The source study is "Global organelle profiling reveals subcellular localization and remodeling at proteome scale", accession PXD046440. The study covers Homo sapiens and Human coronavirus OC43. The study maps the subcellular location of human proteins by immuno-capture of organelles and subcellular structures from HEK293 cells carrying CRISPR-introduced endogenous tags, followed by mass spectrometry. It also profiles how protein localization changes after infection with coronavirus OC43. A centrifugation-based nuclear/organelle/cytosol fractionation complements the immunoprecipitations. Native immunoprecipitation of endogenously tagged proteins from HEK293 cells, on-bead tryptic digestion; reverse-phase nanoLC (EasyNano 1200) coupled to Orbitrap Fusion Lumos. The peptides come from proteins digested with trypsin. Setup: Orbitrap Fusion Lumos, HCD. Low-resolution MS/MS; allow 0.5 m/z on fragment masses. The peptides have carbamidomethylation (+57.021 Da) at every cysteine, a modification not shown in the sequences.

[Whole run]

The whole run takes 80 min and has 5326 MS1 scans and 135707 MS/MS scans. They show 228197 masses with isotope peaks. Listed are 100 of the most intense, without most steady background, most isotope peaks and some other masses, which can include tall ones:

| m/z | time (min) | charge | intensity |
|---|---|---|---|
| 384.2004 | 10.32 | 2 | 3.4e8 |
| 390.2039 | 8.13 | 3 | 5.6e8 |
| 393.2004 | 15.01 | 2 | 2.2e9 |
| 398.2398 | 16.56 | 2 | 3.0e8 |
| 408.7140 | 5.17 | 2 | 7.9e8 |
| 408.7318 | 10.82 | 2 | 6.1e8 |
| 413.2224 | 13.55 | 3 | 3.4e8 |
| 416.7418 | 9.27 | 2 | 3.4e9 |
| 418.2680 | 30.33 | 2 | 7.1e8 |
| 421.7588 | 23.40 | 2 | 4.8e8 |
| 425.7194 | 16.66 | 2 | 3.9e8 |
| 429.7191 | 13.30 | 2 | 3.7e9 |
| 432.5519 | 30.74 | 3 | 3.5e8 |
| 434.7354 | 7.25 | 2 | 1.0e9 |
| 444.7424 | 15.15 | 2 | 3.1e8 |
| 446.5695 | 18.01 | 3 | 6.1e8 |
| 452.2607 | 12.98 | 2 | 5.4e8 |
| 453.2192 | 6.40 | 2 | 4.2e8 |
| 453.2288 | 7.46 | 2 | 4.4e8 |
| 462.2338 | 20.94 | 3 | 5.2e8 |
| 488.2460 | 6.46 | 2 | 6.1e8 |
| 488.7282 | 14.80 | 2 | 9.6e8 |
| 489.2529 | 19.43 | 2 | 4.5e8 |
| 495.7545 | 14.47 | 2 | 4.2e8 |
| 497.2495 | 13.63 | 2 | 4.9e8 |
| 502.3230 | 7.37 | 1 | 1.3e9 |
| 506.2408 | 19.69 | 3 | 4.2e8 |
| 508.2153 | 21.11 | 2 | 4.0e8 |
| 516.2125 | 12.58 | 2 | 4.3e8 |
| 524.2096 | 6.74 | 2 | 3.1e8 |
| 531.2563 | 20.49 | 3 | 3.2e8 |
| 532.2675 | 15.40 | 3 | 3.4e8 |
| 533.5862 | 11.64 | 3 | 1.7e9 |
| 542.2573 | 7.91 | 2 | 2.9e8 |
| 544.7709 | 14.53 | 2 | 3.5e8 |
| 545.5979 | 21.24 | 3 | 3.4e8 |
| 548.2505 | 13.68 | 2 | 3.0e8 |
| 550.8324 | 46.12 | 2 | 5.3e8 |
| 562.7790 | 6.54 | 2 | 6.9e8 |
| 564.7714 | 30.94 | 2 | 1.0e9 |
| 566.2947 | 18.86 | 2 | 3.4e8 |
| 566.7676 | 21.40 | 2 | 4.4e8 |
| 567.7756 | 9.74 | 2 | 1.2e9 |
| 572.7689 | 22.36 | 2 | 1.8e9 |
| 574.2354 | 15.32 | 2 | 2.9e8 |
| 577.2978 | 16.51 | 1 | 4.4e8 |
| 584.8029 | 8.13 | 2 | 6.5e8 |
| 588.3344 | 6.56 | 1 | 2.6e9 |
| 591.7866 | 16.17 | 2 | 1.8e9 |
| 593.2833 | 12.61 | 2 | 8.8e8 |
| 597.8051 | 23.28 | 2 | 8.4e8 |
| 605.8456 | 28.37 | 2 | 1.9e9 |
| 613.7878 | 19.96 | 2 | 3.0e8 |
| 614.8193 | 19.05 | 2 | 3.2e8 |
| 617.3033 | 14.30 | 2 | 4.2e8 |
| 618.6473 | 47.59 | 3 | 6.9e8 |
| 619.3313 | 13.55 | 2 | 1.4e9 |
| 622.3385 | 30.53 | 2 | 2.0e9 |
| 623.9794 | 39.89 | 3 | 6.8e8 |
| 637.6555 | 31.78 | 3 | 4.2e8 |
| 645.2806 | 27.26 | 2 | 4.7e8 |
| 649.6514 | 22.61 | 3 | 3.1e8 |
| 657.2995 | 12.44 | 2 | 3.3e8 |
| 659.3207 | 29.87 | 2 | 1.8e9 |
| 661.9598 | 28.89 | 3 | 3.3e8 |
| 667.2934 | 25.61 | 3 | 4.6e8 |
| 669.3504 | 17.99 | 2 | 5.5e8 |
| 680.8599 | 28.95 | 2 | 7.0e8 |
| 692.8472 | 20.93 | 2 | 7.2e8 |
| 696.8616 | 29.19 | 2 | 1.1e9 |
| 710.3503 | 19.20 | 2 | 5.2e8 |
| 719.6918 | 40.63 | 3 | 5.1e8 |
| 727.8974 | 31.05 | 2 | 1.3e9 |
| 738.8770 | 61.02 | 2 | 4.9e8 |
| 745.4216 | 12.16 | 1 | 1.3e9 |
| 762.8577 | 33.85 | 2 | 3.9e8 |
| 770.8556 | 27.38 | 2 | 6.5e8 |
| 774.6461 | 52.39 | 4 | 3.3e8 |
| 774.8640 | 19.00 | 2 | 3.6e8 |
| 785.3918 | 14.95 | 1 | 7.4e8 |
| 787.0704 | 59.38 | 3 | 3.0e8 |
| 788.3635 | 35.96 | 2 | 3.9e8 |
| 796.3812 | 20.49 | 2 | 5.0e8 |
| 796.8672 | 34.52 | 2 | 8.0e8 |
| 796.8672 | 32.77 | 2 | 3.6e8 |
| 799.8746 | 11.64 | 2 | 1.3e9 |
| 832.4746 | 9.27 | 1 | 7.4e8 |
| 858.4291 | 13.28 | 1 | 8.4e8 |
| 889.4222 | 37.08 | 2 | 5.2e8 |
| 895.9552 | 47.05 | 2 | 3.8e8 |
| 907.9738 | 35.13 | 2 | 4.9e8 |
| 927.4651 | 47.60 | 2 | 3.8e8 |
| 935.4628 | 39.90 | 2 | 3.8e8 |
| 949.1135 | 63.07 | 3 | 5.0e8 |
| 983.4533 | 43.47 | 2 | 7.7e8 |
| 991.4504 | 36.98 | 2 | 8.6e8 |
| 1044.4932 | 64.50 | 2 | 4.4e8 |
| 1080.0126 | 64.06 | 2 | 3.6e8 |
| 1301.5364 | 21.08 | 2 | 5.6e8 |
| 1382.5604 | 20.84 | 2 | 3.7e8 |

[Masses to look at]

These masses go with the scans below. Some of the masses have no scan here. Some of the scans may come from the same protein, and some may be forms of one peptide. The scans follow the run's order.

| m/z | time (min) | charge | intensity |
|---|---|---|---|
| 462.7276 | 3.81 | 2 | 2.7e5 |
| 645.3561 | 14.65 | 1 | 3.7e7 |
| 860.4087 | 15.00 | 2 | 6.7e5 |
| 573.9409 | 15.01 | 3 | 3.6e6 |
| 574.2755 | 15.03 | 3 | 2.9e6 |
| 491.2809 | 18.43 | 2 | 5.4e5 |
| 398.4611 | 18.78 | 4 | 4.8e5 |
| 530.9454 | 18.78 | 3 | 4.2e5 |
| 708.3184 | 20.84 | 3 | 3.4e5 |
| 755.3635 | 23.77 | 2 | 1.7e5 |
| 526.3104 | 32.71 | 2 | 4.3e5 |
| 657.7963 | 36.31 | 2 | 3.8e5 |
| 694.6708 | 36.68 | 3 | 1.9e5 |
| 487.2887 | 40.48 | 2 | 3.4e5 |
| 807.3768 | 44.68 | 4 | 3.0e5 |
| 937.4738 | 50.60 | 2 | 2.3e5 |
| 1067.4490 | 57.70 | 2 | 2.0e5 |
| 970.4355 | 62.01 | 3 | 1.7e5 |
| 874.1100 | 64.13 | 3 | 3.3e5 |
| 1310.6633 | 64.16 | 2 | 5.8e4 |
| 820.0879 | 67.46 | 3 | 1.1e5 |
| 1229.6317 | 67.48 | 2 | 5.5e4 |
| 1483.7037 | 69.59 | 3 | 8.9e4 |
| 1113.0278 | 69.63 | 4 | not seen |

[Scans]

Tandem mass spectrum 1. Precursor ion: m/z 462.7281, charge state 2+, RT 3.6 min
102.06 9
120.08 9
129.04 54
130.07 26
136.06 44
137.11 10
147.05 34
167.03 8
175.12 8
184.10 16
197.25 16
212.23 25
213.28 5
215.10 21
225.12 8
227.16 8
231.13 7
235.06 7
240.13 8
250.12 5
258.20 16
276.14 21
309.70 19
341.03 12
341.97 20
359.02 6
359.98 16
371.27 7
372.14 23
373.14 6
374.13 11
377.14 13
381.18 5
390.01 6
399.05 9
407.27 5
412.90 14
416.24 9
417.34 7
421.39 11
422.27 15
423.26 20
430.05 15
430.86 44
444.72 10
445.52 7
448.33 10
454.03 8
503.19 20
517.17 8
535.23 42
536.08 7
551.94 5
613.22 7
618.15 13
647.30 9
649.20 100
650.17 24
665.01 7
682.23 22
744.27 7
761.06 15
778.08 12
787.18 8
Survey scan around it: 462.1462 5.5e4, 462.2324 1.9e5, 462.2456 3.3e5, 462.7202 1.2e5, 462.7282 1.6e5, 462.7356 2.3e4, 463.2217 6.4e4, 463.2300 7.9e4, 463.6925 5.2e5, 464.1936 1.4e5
Possible peptides: {"M[+15.9949]KPEFEK": 0.98}
From: Protein disulfide-isomerase A5 (PDIA5, Q14554)
Explained peaks: 147.05 (y1) | 423.26 (y3) | 649.20 (y5) | 129.04 (y1-H2O) | 535.23 (y4-NH3) | 258.20 (b2-H2O or y2-H2O) | 276.14 (y2 or b2) | 536.08 (y4-NH3 M+1) | 650.17 (y5 M+1)

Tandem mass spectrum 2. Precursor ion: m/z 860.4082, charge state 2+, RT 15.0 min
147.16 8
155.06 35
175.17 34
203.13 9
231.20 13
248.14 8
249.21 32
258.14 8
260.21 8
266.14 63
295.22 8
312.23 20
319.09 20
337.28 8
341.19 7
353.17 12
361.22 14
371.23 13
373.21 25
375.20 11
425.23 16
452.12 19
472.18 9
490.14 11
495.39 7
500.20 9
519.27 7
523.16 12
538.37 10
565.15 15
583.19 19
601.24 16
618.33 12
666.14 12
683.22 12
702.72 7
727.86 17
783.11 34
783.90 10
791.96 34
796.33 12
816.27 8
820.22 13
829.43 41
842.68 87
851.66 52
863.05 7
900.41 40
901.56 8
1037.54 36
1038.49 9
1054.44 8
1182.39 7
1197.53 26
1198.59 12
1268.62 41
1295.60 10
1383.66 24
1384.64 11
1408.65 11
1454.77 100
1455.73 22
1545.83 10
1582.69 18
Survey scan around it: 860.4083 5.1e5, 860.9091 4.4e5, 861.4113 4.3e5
Possible peptides: {"HQADACHAYQIIHR": 0.99}
From: Legumain (LGMN, Q99538)
Explained peaks: 175.17 (y1) | 312.23 (y2) | 425.23 (y3) | 538.37 (y4) | 829.43 (y6) | 900.41 (y7) | 1037.54 (y8) | 519.27 (y8²⁺) | 1197.53 (y9) | 1268.62 (y10) | 1383.66 (y11) | 1454.77 (y12) | 727.86 (y12²⁺) | 1582.69 (y13) | 791.96 (y13²⁺) | 266.14 (b2) | 337.28 (b3) | 452.12 (b4) | 523.16 (b5) | 683.22 (b6) | 820.22 (b7) | 1054.44 (b9) | 1182.39 (b10) | 1295.60 (b11) | 1408.65 (b12) | 295.22 (y2-NH3) | 248.14 (b2-H2O) | 319.09 (b3-H2O) | 666.14 (b6-NH3) | 495.39 (a5) | 851.66 (prec-H2O²⁺) | 901.56 (y7 M+1) | 1038.49 (y8 M+1) | 1198.59 (y9 M+1) | 1384.64 (y11 M+1) | 1455.73 (y12 M+1)

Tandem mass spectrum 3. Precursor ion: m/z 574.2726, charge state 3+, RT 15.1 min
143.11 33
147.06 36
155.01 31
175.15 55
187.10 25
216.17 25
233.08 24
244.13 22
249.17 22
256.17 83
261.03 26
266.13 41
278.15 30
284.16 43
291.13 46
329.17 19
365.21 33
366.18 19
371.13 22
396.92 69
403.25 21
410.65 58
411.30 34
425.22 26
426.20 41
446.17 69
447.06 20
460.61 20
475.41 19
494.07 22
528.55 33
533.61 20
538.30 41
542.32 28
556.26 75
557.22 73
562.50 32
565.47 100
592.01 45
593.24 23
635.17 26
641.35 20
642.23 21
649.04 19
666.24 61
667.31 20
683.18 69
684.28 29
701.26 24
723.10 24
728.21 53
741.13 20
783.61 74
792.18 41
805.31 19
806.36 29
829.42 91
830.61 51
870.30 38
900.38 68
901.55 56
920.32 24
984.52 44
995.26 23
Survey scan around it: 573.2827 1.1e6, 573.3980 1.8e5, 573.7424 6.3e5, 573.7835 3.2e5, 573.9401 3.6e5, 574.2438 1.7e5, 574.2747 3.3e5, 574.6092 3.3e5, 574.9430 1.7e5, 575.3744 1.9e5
Compared with scan 2, the neutral mass is about 0.99 Da heavier. The peaks in common include scan 2's b2, b6, y1, y3, y4 and y12²⁺.
Possible peptides: {"HQADACHAYQ[+0.9840]IIHR": 0.85, "HQADACHAYQIIHR selected as M+1": 0.10}
From: Legumain (LGMN, Q99538)
Explained peaks (top candidate): 175.15 (y1) | 425.22 (y3) | 538.30 (y4) | 635.17 (y10²⁺) | 728.21 (y12²⁺) | 266.13 (b2) | 683.18 (b6) | 410.65 (b7²⁺) | 446.17 (b8²⁺) | 649.04 (b11²⁺) | 249.17 (b2-NH3) | 684.28 (b6 M+1)

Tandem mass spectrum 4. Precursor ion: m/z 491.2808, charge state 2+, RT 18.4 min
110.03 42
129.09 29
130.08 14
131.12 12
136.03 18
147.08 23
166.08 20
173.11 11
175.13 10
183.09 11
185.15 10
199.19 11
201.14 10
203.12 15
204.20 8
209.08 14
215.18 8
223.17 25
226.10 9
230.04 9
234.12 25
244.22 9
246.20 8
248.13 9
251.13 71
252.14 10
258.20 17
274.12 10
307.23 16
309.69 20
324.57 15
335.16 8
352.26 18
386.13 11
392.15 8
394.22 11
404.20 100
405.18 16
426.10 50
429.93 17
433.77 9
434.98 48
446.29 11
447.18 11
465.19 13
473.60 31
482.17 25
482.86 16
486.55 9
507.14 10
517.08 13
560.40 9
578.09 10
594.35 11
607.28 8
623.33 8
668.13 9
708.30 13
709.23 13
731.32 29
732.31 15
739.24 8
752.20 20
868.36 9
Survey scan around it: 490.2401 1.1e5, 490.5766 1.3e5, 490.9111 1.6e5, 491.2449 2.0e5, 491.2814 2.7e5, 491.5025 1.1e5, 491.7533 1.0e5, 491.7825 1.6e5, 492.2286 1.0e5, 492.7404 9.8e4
Possible peptides: {"LHTLIPCK": 0.99}
From: Mitofusin-1 (MFN1, Q8IWA4)
Explained peaks: 147.08 (y1) | 307.23 (y2) | 404.20 (y3) | 731.32 (y6) | 868.36 (y7) | 434.98 (y7²⁺) | 251.13 (b2) | 352.26 (b3) | 465.19 (b4) | 129.09 (y1-H2O) | 386.13 (y3-H2O) | 560.40 (b5-H2O) | 223.17 (a2) | 482.17 (prec-H2O²⁺) | 110.03 (imm. H) | 405.18 (y3 M+1) | 732.31 (y6 M+1)

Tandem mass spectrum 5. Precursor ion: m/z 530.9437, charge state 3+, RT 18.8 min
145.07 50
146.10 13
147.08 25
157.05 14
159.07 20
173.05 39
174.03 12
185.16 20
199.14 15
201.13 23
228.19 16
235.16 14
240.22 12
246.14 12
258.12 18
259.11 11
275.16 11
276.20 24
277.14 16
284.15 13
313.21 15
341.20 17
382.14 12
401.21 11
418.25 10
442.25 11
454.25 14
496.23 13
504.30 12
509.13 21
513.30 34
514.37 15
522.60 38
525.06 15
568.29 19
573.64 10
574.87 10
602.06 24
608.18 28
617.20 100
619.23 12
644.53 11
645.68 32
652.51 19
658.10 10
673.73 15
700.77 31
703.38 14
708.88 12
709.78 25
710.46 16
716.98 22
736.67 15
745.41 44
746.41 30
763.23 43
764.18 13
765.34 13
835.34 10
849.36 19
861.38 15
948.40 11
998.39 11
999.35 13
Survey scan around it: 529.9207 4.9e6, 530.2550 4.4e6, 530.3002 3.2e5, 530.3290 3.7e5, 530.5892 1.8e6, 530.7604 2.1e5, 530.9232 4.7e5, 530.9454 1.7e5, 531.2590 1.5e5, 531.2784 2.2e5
Possible peptides: {"TGSLPHSSEQLLGHK": 0.99}
From: Mdm2-binding protein (MTBP, Q96DY7)
Explained peaks: 147.08 (y1) | 284.15 (y2) | 454.25 (y4) | 998.39 (y9) | 568.29 (y10²⁺) | 617.20 (y11²⁺) | 673.73 (y12²⁺) | 716.98 (y13²⁺) | 745.41 (y14²⁺) | 159.07 (b2) | 246.14 (b3) | 525.06 (prec-H2O³⁺)

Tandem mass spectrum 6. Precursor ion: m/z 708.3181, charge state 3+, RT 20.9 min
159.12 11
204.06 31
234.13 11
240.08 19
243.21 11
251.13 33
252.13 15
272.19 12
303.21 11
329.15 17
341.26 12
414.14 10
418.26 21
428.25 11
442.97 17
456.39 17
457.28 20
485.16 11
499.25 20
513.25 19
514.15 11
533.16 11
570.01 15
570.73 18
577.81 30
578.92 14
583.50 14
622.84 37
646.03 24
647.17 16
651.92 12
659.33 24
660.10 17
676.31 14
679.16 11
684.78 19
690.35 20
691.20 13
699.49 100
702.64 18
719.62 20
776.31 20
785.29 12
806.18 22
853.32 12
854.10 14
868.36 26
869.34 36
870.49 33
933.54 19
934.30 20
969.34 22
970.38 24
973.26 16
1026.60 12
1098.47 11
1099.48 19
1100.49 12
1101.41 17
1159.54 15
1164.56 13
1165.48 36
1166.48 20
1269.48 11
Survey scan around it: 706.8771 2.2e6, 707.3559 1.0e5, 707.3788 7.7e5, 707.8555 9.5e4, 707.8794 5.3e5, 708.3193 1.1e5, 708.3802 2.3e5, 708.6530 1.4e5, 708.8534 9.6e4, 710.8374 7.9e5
Possible peptides: {"ASVCHYHGIEYCLDDRK": 0.99}
From: Mdm2-binding protein (MTBP, Q96DY7)
Explained peaks: 303.21 (y2) | 533.16 (y4) | 806.18 (y6) | 969.34 (y7) | 485.16 (y7²⁺) | 1098.47 (y8) | 785.29 (y12²⁺) | 933.54 (y14²⁺) | 622.84 (y14³⁺) | 1026.60 (y16²⁺) | 684.78 (y16³⁺) | 159.12 (b2) | 428.25 (b7²⁺) | 513.25 (b9²⁺) | 577.81 (b10²⁺) | 659.33 (b11²⁺) | 240.08 (b3-H2O) | 418.26 (y3 or b4) | 853.32 (y13²⁺ or b14²⁺)

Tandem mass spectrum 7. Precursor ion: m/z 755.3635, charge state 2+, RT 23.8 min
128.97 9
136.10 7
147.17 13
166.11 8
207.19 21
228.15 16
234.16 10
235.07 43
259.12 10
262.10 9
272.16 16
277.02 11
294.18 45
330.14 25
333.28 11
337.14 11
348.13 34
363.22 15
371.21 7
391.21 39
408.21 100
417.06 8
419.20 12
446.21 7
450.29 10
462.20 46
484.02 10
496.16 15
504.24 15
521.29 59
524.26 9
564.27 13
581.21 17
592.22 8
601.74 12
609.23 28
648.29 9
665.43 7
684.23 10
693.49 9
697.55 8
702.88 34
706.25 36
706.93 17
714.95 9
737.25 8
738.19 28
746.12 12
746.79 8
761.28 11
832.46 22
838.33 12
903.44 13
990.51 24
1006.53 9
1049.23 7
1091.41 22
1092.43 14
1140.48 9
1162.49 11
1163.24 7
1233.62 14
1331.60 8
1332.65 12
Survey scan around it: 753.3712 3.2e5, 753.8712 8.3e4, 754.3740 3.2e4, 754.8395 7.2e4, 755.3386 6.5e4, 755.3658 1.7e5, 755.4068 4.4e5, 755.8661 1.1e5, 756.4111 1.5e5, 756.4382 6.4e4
Possible peptides: {"EM[+15.9949]AATSAAIETATAR": 0.99}
From: Huntingtin-interacting protein 1 (HIP1, O00291)
Explained peaks: 648.29 (y6) | 761.28 (y7) | 832.46 (y8) | 903.44 (y9) | 990.51 (y10) | 1091.41 (y11) | 1162.49 (y12) | 1233.62 (y13) | 277.02 (b2) | 348.13 (b3) | 419.20 (b4) | 228.15 (y2-H2O) | 259.12 (b2-H2O) | 391.21 (a4) | 330.14 (b3-H2O or y3-NH3)

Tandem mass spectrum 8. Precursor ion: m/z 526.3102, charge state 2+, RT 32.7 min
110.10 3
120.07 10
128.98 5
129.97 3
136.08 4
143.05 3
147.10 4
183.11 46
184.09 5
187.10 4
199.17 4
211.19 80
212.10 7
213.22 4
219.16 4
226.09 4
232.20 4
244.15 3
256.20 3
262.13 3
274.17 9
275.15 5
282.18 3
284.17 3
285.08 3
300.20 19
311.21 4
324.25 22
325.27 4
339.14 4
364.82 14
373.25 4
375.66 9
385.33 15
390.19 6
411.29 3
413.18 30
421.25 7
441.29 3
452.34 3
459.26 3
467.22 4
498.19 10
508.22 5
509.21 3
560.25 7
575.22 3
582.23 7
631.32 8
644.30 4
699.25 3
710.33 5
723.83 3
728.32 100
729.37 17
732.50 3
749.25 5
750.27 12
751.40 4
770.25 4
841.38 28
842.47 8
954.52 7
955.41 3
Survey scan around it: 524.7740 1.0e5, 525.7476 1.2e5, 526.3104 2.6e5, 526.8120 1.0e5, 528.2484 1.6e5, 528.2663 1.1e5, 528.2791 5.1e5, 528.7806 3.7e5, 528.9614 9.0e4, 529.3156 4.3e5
Possible peptides: {"PLLPAGIQDK": 0.99}
From: Mitofusin-1 (MFN1, Q8IWA4)
Explained peaks: 147.10 (y1) | 262.13 (y2) | 390.19 (y3) | 560.25 (y5) | 631.32 (y6) | 728.32 (y7) | 364.82 (y7²⁺) | 841.38 (y8) | 954.52 (y9) | 211.19 (b2) | 324.25 (b3) | 421.25 (b4) | 244.15 (y2-H2O) | 710.33 (y7-H2O) | 644.30 (b7-H2O) | 183.11 (a2) | 729.37 (y7 M+1) | 842.47 (y8 M+1) | 955.41 (y9 M+1)

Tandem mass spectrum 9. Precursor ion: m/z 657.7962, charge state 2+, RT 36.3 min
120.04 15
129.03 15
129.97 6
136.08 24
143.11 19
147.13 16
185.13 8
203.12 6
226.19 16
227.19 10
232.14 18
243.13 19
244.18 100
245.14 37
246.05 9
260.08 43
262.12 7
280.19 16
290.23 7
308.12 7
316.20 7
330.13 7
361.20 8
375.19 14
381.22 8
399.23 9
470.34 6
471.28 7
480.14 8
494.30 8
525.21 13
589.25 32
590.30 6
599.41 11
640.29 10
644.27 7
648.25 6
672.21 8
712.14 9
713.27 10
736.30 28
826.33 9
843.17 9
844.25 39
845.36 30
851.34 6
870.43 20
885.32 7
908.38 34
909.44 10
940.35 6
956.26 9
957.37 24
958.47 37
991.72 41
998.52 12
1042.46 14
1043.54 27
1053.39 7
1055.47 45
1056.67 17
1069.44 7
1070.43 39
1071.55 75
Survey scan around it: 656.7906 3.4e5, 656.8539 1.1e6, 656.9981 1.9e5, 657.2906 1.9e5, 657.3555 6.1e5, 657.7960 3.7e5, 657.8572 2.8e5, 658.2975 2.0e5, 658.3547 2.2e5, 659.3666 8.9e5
Possible peptides: {"VCFGDFPTM[+15.9949]PK": 0.99}
From: Zinc phosphodiesterase ELAC protein 2 (ELAC2, Q9BQ52)
Explained peaks: 147.13 (y1) | 244.18 (y2) | 589.25 (y5) | 736.30 (y6) | 851.34 (y7) | 908.38 (y8) | 1055.47 (y9) | 260.08 (b2) | 1071.55 (b9) | 129.03 (y1-H2O) | 226.19 (y2-H2O) | 599.41 (y10-H2O²⁺) | 1053.39 (b9-H2O) | 232.14 (a2) | 120.04 (imm. F) | 590.30 (y5 M+1) | 909.44 (y8 M+1) | 1056.67 (y9 M+1)

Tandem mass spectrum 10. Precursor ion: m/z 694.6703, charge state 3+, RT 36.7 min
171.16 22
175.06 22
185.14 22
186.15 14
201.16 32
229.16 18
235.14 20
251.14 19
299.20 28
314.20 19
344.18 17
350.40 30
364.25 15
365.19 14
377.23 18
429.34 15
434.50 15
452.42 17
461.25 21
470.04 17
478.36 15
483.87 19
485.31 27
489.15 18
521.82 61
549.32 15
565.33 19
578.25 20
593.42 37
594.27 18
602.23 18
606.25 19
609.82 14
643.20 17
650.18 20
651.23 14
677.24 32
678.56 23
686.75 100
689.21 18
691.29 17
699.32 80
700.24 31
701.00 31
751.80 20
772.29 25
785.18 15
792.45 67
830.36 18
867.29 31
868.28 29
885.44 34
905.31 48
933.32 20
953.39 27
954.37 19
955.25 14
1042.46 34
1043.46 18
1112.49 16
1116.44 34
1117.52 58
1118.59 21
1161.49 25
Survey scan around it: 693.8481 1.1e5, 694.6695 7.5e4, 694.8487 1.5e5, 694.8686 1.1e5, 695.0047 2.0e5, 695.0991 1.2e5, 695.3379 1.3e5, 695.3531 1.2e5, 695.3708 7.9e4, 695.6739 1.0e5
Possible peptides: {"GHAVLAGM[+15.9949]NVYSSEFENIK": 0.90}
From: Protein disulfide-isomerase A5 (PDIA5, Q14554)
Explained peaks: 650.18 (y5) | 953.39 (y8) | 1116.44 (y9) | 478.36 (b5) | 549.32 (b6) | 606.25 (b7) | 377.23 (b8²⁺) | 867.29 (b9) | 434.50 (b9²⁺) | 483.87 (b10²⁺) | 565.33 (b11²⁺) | 578.25 (a7) | 954.37 (y8 M+1)

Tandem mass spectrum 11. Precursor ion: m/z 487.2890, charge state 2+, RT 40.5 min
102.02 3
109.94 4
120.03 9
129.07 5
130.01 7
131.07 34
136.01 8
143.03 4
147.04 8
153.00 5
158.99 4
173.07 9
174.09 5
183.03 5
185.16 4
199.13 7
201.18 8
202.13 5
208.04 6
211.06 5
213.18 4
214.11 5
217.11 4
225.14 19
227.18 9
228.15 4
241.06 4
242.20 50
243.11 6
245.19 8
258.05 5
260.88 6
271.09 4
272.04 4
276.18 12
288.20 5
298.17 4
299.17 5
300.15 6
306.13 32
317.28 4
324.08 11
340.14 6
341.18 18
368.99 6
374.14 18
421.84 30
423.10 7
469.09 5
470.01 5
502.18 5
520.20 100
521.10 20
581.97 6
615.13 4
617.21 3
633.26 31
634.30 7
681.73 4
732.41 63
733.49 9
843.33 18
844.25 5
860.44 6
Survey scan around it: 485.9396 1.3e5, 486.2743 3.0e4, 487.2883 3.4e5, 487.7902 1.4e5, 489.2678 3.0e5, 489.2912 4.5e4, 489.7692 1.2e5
Possible peptides: {"LQVLPFEK": 0.99}
From: Mdm2-binding protein (MTBP, Q96DY7)
Explained peaks: 147.04 (y1) | 276.18 (y2) | 423.10 (y3) | 520.20 (y4) | 633.26 (y5) | 732.41 (y6) | 860.44 (y7) | 242.20 (b2) | 341.18 (b3) | 129.07 (y1-H2O) | 130.01 (y1-NH3) | 258.05 (y2-H2O) | 502.18 (y4-H2O) | 843.33 (y7-NH3) | 421.84 (y7-H2O²⁺) | 225.14 (b2-NH3) | 324.08 (b3-NH3) | 214.11 (a2) | 120.03 (imm. F) | 521.10 (y4 M+1) | 634.30 (y5 M+1) | 733.49 (y6 M+1) | 844.25 (y7-NH3 M+1)

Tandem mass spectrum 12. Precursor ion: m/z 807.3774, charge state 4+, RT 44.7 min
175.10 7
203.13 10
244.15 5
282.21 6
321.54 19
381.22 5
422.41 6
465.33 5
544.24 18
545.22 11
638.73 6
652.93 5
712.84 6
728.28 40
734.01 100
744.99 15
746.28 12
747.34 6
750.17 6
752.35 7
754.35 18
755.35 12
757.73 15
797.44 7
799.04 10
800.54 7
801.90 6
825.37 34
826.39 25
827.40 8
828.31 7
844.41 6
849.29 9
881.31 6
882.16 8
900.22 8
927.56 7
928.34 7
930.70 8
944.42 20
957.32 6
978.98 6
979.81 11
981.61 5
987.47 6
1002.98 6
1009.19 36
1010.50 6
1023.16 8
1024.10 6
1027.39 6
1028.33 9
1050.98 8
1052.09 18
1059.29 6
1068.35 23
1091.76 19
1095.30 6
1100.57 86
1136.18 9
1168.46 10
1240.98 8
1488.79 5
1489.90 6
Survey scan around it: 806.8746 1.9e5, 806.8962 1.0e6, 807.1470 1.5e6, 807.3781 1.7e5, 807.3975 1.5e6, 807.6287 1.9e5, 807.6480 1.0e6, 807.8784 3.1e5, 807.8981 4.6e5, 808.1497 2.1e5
Possible peptides: {"EAEHGPEVSSGEGTENQPDFTAANVYHLLK": 0.90}
From: Mdm2-binding protein (MTBP, Q96DY7)
Explained peaks: 1028.33 (y9) | 1488.79 (y13) | 744.99 (y13²⁺) | 930.70 (y16²⁺) | 1009.19 (y18²⁺) | 750.17 (b7) | 849.29 (b8) | 754.35 (y6-H2O) | 1010.50 (y9-H2O) | 1091.76 (b21-NH3²⁺) | 1489.90 (y13 M+1)

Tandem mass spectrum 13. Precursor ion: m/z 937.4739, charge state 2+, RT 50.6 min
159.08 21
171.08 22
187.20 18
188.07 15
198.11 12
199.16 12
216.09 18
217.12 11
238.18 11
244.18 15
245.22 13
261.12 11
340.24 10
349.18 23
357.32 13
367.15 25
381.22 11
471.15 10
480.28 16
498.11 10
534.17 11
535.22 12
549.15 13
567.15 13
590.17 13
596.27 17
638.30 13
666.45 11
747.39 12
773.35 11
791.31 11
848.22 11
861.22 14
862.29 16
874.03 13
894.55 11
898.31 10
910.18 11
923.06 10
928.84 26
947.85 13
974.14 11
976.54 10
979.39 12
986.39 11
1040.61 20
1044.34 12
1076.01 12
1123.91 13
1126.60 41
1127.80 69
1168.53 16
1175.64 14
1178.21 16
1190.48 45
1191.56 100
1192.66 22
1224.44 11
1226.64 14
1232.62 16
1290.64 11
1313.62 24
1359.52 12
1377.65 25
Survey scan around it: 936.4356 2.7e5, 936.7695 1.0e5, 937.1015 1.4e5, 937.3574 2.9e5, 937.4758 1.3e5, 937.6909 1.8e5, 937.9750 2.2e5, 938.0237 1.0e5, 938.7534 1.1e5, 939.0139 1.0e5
Possible peptides: {"EGPTLSVPM[+15.9949]VQGECLLK": 0.90}
From: Zinc phosphodiesterase ELAC protein 2 (ELAC2, Q9BQ52)
Explained peaks: 1190.48 (y10) | 187.20 (b2) | 498.11 (b5) | 367.15 (b4-H2O) | 480.28 (b5-H2O) | 666.45 (b7-H2O) | 159.08 (a2) | 357.32 (a4) | 928.84 (prec-H2O²⁺)

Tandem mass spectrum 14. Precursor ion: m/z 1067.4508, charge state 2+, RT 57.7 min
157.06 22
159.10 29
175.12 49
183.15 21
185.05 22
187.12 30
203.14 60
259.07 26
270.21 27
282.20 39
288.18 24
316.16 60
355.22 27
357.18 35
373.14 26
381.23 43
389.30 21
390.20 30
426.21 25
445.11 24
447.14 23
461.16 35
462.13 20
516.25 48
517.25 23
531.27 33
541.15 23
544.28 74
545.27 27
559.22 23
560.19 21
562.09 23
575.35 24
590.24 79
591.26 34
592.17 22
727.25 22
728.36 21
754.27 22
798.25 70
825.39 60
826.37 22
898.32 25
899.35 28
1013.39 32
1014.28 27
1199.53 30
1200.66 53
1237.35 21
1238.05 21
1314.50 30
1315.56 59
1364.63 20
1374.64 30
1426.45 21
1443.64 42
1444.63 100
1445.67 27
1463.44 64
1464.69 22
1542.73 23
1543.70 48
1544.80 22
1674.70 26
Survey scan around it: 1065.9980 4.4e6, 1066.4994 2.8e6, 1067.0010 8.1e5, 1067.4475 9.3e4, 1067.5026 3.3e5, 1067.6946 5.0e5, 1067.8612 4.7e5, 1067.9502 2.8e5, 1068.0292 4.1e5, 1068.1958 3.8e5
Possible peptides: {"AMEEMVEDSVDCYWITR": 0.99}
From: TBC1 domain family member 7 (TBC1D7, Q9P0N9)
Explained peaks: 389.30 (y3) | 575.35 (y4) | 898.32 (y6) | 1013.39 (y7) | 1199.53 (y9) | 1314.50 (y10) | 1443.64 (y11) | 1542.73 (y12) | 203.14 (b2) | 461.16 (b4) | 592.17 (b5) | 157.06 (y1-H2O) | 259.07 (y2-NH3) | 185.05 (b2-H2O) | 175.12 (y1 or a2) | 159.10 (imm. W) | 1014.28 (y7 M+1)

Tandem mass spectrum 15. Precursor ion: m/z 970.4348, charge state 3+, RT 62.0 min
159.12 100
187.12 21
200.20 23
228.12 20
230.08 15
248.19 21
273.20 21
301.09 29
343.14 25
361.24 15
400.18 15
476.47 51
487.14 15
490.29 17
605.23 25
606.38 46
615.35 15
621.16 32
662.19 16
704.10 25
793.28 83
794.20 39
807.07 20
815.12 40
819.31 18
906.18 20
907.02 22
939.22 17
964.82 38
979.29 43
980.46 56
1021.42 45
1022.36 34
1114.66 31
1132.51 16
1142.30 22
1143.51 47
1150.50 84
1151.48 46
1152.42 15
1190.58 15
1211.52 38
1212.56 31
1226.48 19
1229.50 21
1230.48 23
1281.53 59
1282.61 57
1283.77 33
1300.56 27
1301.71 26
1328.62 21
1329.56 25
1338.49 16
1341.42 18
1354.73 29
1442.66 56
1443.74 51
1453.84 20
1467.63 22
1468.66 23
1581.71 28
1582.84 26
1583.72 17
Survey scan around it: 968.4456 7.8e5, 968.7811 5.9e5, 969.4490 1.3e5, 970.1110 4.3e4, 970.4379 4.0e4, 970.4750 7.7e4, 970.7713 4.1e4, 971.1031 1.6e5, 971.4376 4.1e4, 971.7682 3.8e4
Possible peptides: {"RSTYLGDWYSVNWMEDSDVEDLTK": 0.99}
From: Legumain (LGMN, Q99538)
Explained peaks: 248.19 (y2) | 361.24 (y3) | 605.23 (y5) | 819.31 (y7) | 1021.42 (y9) | 1150.50 (y10) | 1281.53 (y11) | 1467.63 (y12) | 1581.71 (y13) | 621.16 (b5) | 793.28 (b7) | 979.29 (b8) | 1229.50 (b10) | 615.35 (b10²⁺) | 1328.62 (b11) | 1442.66 (b12) | 815.12 (b13²⁺) | 230.08 (y2-H2O) | 343.14 (y3-H2O) | 1132.51 (y10-H2O) | 1211.52 (b10-H2O) | 1300.56 (a11) | 490.29 (b8²⁺ or b4-H2O) | 159.12 (imm. W) | 794.20 (b7 M+1) | 1022.36 (y9 M+1) | 1151.48 (y10 M+1) | 1212.56 (b10-H2O M+1) | 1282.61 (y11 M+1) | 1443.74 (b12 M+1) | 1468.66 (y12 M+1) | 1582.84 (y13 M+1)

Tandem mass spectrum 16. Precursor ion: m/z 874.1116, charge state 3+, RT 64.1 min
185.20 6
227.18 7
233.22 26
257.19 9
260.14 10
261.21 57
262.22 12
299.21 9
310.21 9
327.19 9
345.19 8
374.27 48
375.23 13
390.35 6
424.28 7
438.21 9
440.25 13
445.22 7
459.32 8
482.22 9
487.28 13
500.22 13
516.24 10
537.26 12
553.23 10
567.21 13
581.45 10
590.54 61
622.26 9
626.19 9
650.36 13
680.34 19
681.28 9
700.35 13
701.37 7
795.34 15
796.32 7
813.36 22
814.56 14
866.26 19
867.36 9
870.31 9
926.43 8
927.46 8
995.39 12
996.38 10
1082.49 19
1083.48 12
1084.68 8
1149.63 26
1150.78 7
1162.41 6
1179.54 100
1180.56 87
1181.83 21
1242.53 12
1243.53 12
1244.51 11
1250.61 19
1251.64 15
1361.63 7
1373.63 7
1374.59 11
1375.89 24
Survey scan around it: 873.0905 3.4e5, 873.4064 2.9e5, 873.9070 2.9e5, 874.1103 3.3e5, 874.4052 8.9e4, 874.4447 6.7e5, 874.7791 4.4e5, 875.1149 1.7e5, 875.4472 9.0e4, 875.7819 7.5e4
Possible peptides: {"LFLIYYISTQQAPSEADLEQYK": 0.99}
From: Sec1 family domain-containing protein 1 (SCFD1, Q8WVM8)
Explained peaks: 310.21 (y2) | 438.21 (y3) | 567.21 (y4) | 680.34 (y5) | 795.34 (y6) | 866.26 (y7) | 995.39 (y8) | 1082.49 (y9) | 1179.54 (y10) | 590.54 (y10²⁺) | 1250.61 (y11) | 626.19 (y11²⁺) | 261.21 (b2) | 374.27 (b3) | 487.28 (b4) | 650.36 (b5) | 926.43 (b7) | 1242.53 (b10) | 1162.41 (y10-NH3) | 1361.63 (y12-NH3) | 233.22 (a2) | 459.32 (a4) | 813.36 (b6 or b14²⁺) | 375.23 (b3 M+1) | 681.28 (y5 M+1) | 796.32 (y6 M+1) | 867.36 (y7 M+1) | 1083.48 (y9 M+1) | 1251.64 (y11 M+1)

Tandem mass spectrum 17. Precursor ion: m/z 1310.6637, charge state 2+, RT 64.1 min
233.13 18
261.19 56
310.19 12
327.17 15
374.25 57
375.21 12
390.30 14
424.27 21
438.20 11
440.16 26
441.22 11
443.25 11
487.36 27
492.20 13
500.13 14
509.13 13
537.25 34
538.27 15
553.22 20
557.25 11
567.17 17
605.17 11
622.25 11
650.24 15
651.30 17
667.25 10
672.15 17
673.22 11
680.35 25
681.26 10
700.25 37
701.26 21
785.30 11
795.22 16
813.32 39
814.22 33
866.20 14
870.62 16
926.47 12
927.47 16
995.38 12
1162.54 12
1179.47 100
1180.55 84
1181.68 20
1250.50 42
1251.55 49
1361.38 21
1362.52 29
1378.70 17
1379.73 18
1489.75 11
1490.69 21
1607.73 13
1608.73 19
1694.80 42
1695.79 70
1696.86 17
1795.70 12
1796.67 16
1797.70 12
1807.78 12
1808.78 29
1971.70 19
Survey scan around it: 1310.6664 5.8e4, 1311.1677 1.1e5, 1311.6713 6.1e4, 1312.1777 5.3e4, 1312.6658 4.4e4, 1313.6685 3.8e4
Same neutral mass as scan 16, at another charge and at about the same time. Shared peaks include scan 16's b7, y2, y3, y4, y5, y8, y10 and y11.
Possible peptides: {"LFLIYYISTQQAPSEADLEQYK": 0.99}
From: Sec1 family domain-containing protein 1 (SCFD1, Q8WVM8)
Explained peaks: 310.19 (y2) | 438.20 (y3) | 567.17 (y4) | 680.35 (y5) | 995.38 (y8) | 1179.47 (y10) | 1250.50 (y11) | 1378.70 (y12) | 1607.73 (y14) | 1694.80 (y15) | 1807.78 (y16) | 261.19 (b2) | 374.25 (b3) | 487.36 (b4) | 650.24 (b5) | 813.32 (b6) | 926.47 (b7) | 1162.54 (y10-NH3) | 1489.75 (y13-NH3) | 1608.73 (b14-NH3) | 233.13 (a2) | 375.21 (b3 M+1) | 681.26 (y5 M+1) | 1180.55 (y10 M+1) | 1379.73 (y12 M+1)

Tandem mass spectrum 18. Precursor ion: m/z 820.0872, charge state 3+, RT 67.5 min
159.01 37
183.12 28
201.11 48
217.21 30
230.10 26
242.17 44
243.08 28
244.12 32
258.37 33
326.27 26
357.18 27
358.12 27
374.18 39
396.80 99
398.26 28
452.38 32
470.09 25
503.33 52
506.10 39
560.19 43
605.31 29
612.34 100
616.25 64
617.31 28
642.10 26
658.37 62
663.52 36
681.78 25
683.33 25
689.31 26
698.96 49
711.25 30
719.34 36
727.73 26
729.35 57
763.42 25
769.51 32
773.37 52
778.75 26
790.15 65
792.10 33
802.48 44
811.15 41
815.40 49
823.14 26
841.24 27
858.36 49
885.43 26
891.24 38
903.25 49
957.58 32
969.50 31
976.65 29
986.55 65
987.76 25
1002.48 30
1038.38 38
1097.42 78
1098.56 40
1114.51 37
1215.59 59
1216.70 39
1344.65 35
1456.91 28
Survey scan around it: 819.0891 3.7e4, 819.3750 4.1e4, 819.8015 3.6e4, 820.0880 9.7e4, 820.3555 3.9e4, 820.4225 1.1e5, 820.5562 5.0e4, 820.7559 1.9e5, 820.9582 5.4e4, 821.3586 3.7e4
Possible peptides: {"CTDEVNALVLQTQQEIIENLK": 0.99}
From: Mitofusin-1 (MFN1, Q8IWA4)
Explained peaks: 374.18 (y3) | 503.33 (y4) | 616.25 (y5) | 729.35 (y6) | 858.36 (y7) | 986.55 (y8) | 1114.51 (y9) | 1215.59 (y10) | 778.75 (y13²⁺) | 506.10 (b4) | 719.34 (b6) | 790.15 (b7) | 903.25 (b8) | 1002.48 (b9) | 1344.65 (b12) | 242.17 (y2-H2O) | 357.18 (y3-NH3) | 727.73 (b13-H2O²⁺) | 617.31 (y5 M+1) | 1216.70 (y10 M+1)

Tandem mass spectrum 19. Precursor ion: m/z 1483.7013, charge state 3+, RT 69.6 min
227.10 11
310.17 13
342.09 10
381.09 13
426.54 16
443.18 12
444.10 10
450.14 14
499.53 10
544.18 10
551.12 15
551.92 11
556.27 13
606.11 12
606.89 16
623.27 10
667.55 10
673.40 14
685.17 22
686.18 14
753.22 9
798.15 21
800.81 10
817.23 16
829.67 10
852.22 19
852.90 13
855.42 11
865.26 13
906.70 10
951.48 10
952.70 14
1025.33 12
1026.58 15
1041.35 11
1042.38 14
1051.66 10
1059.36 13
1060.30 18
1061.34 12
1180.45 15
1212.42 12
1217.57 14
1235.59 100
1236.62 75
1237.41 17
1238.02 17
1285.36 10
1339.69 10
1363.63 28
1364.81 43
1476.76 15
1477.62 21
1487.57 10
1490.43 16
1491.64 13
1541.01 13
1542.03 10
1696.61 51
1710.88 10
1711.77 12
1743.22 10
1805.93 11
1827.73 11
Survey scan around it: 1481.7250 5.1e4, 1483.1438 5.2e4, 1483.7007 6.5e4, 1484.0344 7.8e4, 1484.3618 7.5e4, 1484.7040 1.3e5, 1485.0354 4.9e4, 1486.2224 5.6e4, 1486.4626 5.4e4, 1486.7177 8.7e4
Possible peptides: {"EILAEELCTPPDPGAAFVVVECPDESFIQPICENATFQR": 0.90}
From: Zinc phosphodiesterase ELAC protein 2 (ELAC2, Q9BQ52)
Explained peaks: 450.14 (y3) | 551.12 (y4) | 865.26 (y7) | 1025.33 (y8) | 1235.59 (y10) | 1363.63 (y11) | 1476.76 (y12) | 1710.88 (y14) | 1026.58 (y17²⁺) | 1541.01 (y27²⁺) | 556.27 (b5) | 685.17 (b6) | 798.15 (b7) | 1059.36 (b9) | 1487.57 (b27²⁺) | 1217.57 (y10-H2O) | 1041.35 (b9-H2O) | 1477.62 (prec-H2O³⁺) | 1236.62 (y10 M+1) | 1711.77 (y14 M+1)

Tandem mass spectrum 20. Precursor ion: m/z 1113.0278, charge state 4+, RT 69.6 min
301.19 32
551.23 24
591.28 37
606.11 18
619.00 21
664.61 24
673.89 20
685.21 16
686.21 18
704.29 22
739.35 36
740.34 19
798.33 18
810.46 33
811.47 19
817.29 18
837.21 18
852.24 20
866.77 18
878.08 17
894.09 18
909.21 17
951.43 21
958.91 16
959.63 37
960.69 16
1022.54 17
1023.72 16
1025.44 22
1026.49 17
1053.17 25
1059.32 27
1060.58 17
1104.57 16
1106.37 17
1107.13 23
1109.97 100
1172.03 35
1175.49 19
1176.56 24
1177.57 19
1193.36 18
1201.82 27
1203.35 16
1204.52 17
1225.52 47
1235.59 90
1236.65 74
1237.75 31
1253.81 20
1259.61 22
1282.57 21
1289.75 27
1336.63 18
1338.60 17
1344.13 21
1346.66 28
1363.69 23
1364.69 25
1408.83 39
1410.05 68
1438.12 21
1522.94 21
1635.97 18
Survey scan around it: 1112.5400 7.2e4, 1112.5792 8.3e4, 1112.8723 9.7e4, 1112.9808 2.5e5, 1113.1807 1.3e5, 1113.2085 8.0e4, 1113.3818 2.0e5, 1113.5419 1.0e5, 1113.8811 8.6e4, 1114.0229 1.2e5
Same neutral mass as scan 19, at another charge and at about the same time. Shared peaks include scan 19's b6, b7, b9, y4, y8, y10 and y11.
Possible peptides: {"EILAEELCTPPDPGAAFVVVECPDESFIQPICENATFQR": 0.90}
From: Zinc phosphodiesterase ELAC protein 2 (ELAC2, Q9BQ52)
Explained peaks: 551.23 (y4) | 1025.44 (y8) | 1235.59 (y10) | 1363.69 (y11) | 739.35 (y12²⁺) | 685.21 (b6) | 798.33 (b7) | 1059.32 (b9) | 1346.66 (y11-NH3) | 1026.49 (y8 M+1) | 1236.65 (y10 M+1)

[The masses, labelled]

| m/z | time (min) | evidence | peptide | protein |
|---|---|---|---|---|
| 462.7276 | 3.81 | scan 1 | M[+15.9949]KPEFEK | PDIA5 |
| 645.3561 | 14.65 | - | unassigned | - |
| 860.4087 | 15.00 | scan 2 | HQADACHAYQIIHR | LGMN |
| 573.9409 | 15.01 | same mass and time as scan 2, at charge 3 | HQADACHAYQIIHR | LGMN |
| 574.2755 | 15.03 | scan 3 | HQADACHAYQ[+0.9840]IIHR | LGMN |
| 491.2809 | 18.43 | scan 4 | LHTLIPCK | MFN1 |
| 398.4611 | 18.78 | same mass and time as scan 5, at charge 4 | TGSLPHSSEQLLGHK | MTBP |
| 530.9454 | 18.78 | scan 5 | TGSLPHSSEQLLGHK | MTBP |
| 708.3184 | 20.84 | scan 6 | ASVCHYHGIEYCLDDRK | MTBP |
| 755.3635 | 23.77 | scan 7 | EM[+15.9949]AATSAAIETATAR | HIP1 |
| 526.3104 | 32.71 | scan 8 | PLLPAGIQDK | MFN1 |
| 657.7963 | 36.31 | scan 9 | VCFGDFPTM[+15.9949]PK | ELAC2 |
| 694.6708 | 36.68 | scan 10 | GHAVLAGM[+15.9949]NVYSSEFENIK | PDIA5 |
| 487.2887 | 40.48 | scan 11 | LQVLPFEK | MTBP |
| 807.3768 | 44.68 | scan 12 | EAEHGPEVSSGEGTENQPDFTAANVYHLLK | MTBP |
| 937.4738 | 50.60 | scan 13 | EGPTLSVPM[+15.9949]VQGECLLK | ELAC2 |
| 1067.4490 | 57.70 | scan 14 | AMEEMVEDSVDCYWITR | TBC1D7 |
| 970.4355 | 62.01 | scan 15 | RSTYLGDWYSVNWMEDSDVEDLTK | LGMN |
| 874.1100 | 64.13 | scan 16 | LFLIYYISTQQAPSEADLEQYK | SCFD1 |
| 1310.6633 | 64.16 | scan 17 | LFLIYYISTQQAPSEADLEQYK | SCFD1 |
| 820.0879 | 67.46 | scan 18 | CTDEVNALVLQTQQEIIENLK | MFN1 |
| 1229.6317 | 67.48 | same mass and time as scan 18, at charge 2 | CTDEVNALVLQTQQEIIENLK | MFN1 |
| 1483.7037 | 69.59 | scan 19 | EILAEELCTPPDPGAAFVVVECPDESFIQPICENATFQR | ELAC2 |
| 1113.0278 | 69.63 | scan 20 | EILAEELCTPPDPGAAFVVVECPDESFIQPICENATFQR | ELAC2 |

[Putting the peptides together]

- Scans 1 and 10: 2 peptides of Protein disulfide-isomerase A5 (PDIA5, Q14554). These scans cover residues 201-219 and 311-317 of its 519 residues.
- Scans 2, 3 and 15: 2 peptides of Legumain (LGMN, Q99538). These scans cover residues 45-58 and 225-248 of its 433 residues.
- Scans 4, 8 and 18: 3 peptides of Mitofusin-1 (MFN1, Q8IWA4). These scans cover residues 461-499 of its 741 residues.
- Scans 5, 6, 11 and 12: 4 peptides of Mdm2-binding protein (MTBP, Q96DY7). These scans cover residues 22-51, 577-591 and 643-667 of its 904 residues.
- Scans 9, 13, 19 and 20: 3 peptides of Zinc phosphodiesterase ELAC protein 2 (ELAC2, Q9BQ52). These scans cover residues 290-328, 408-424 and 752-762 of its 826 residues.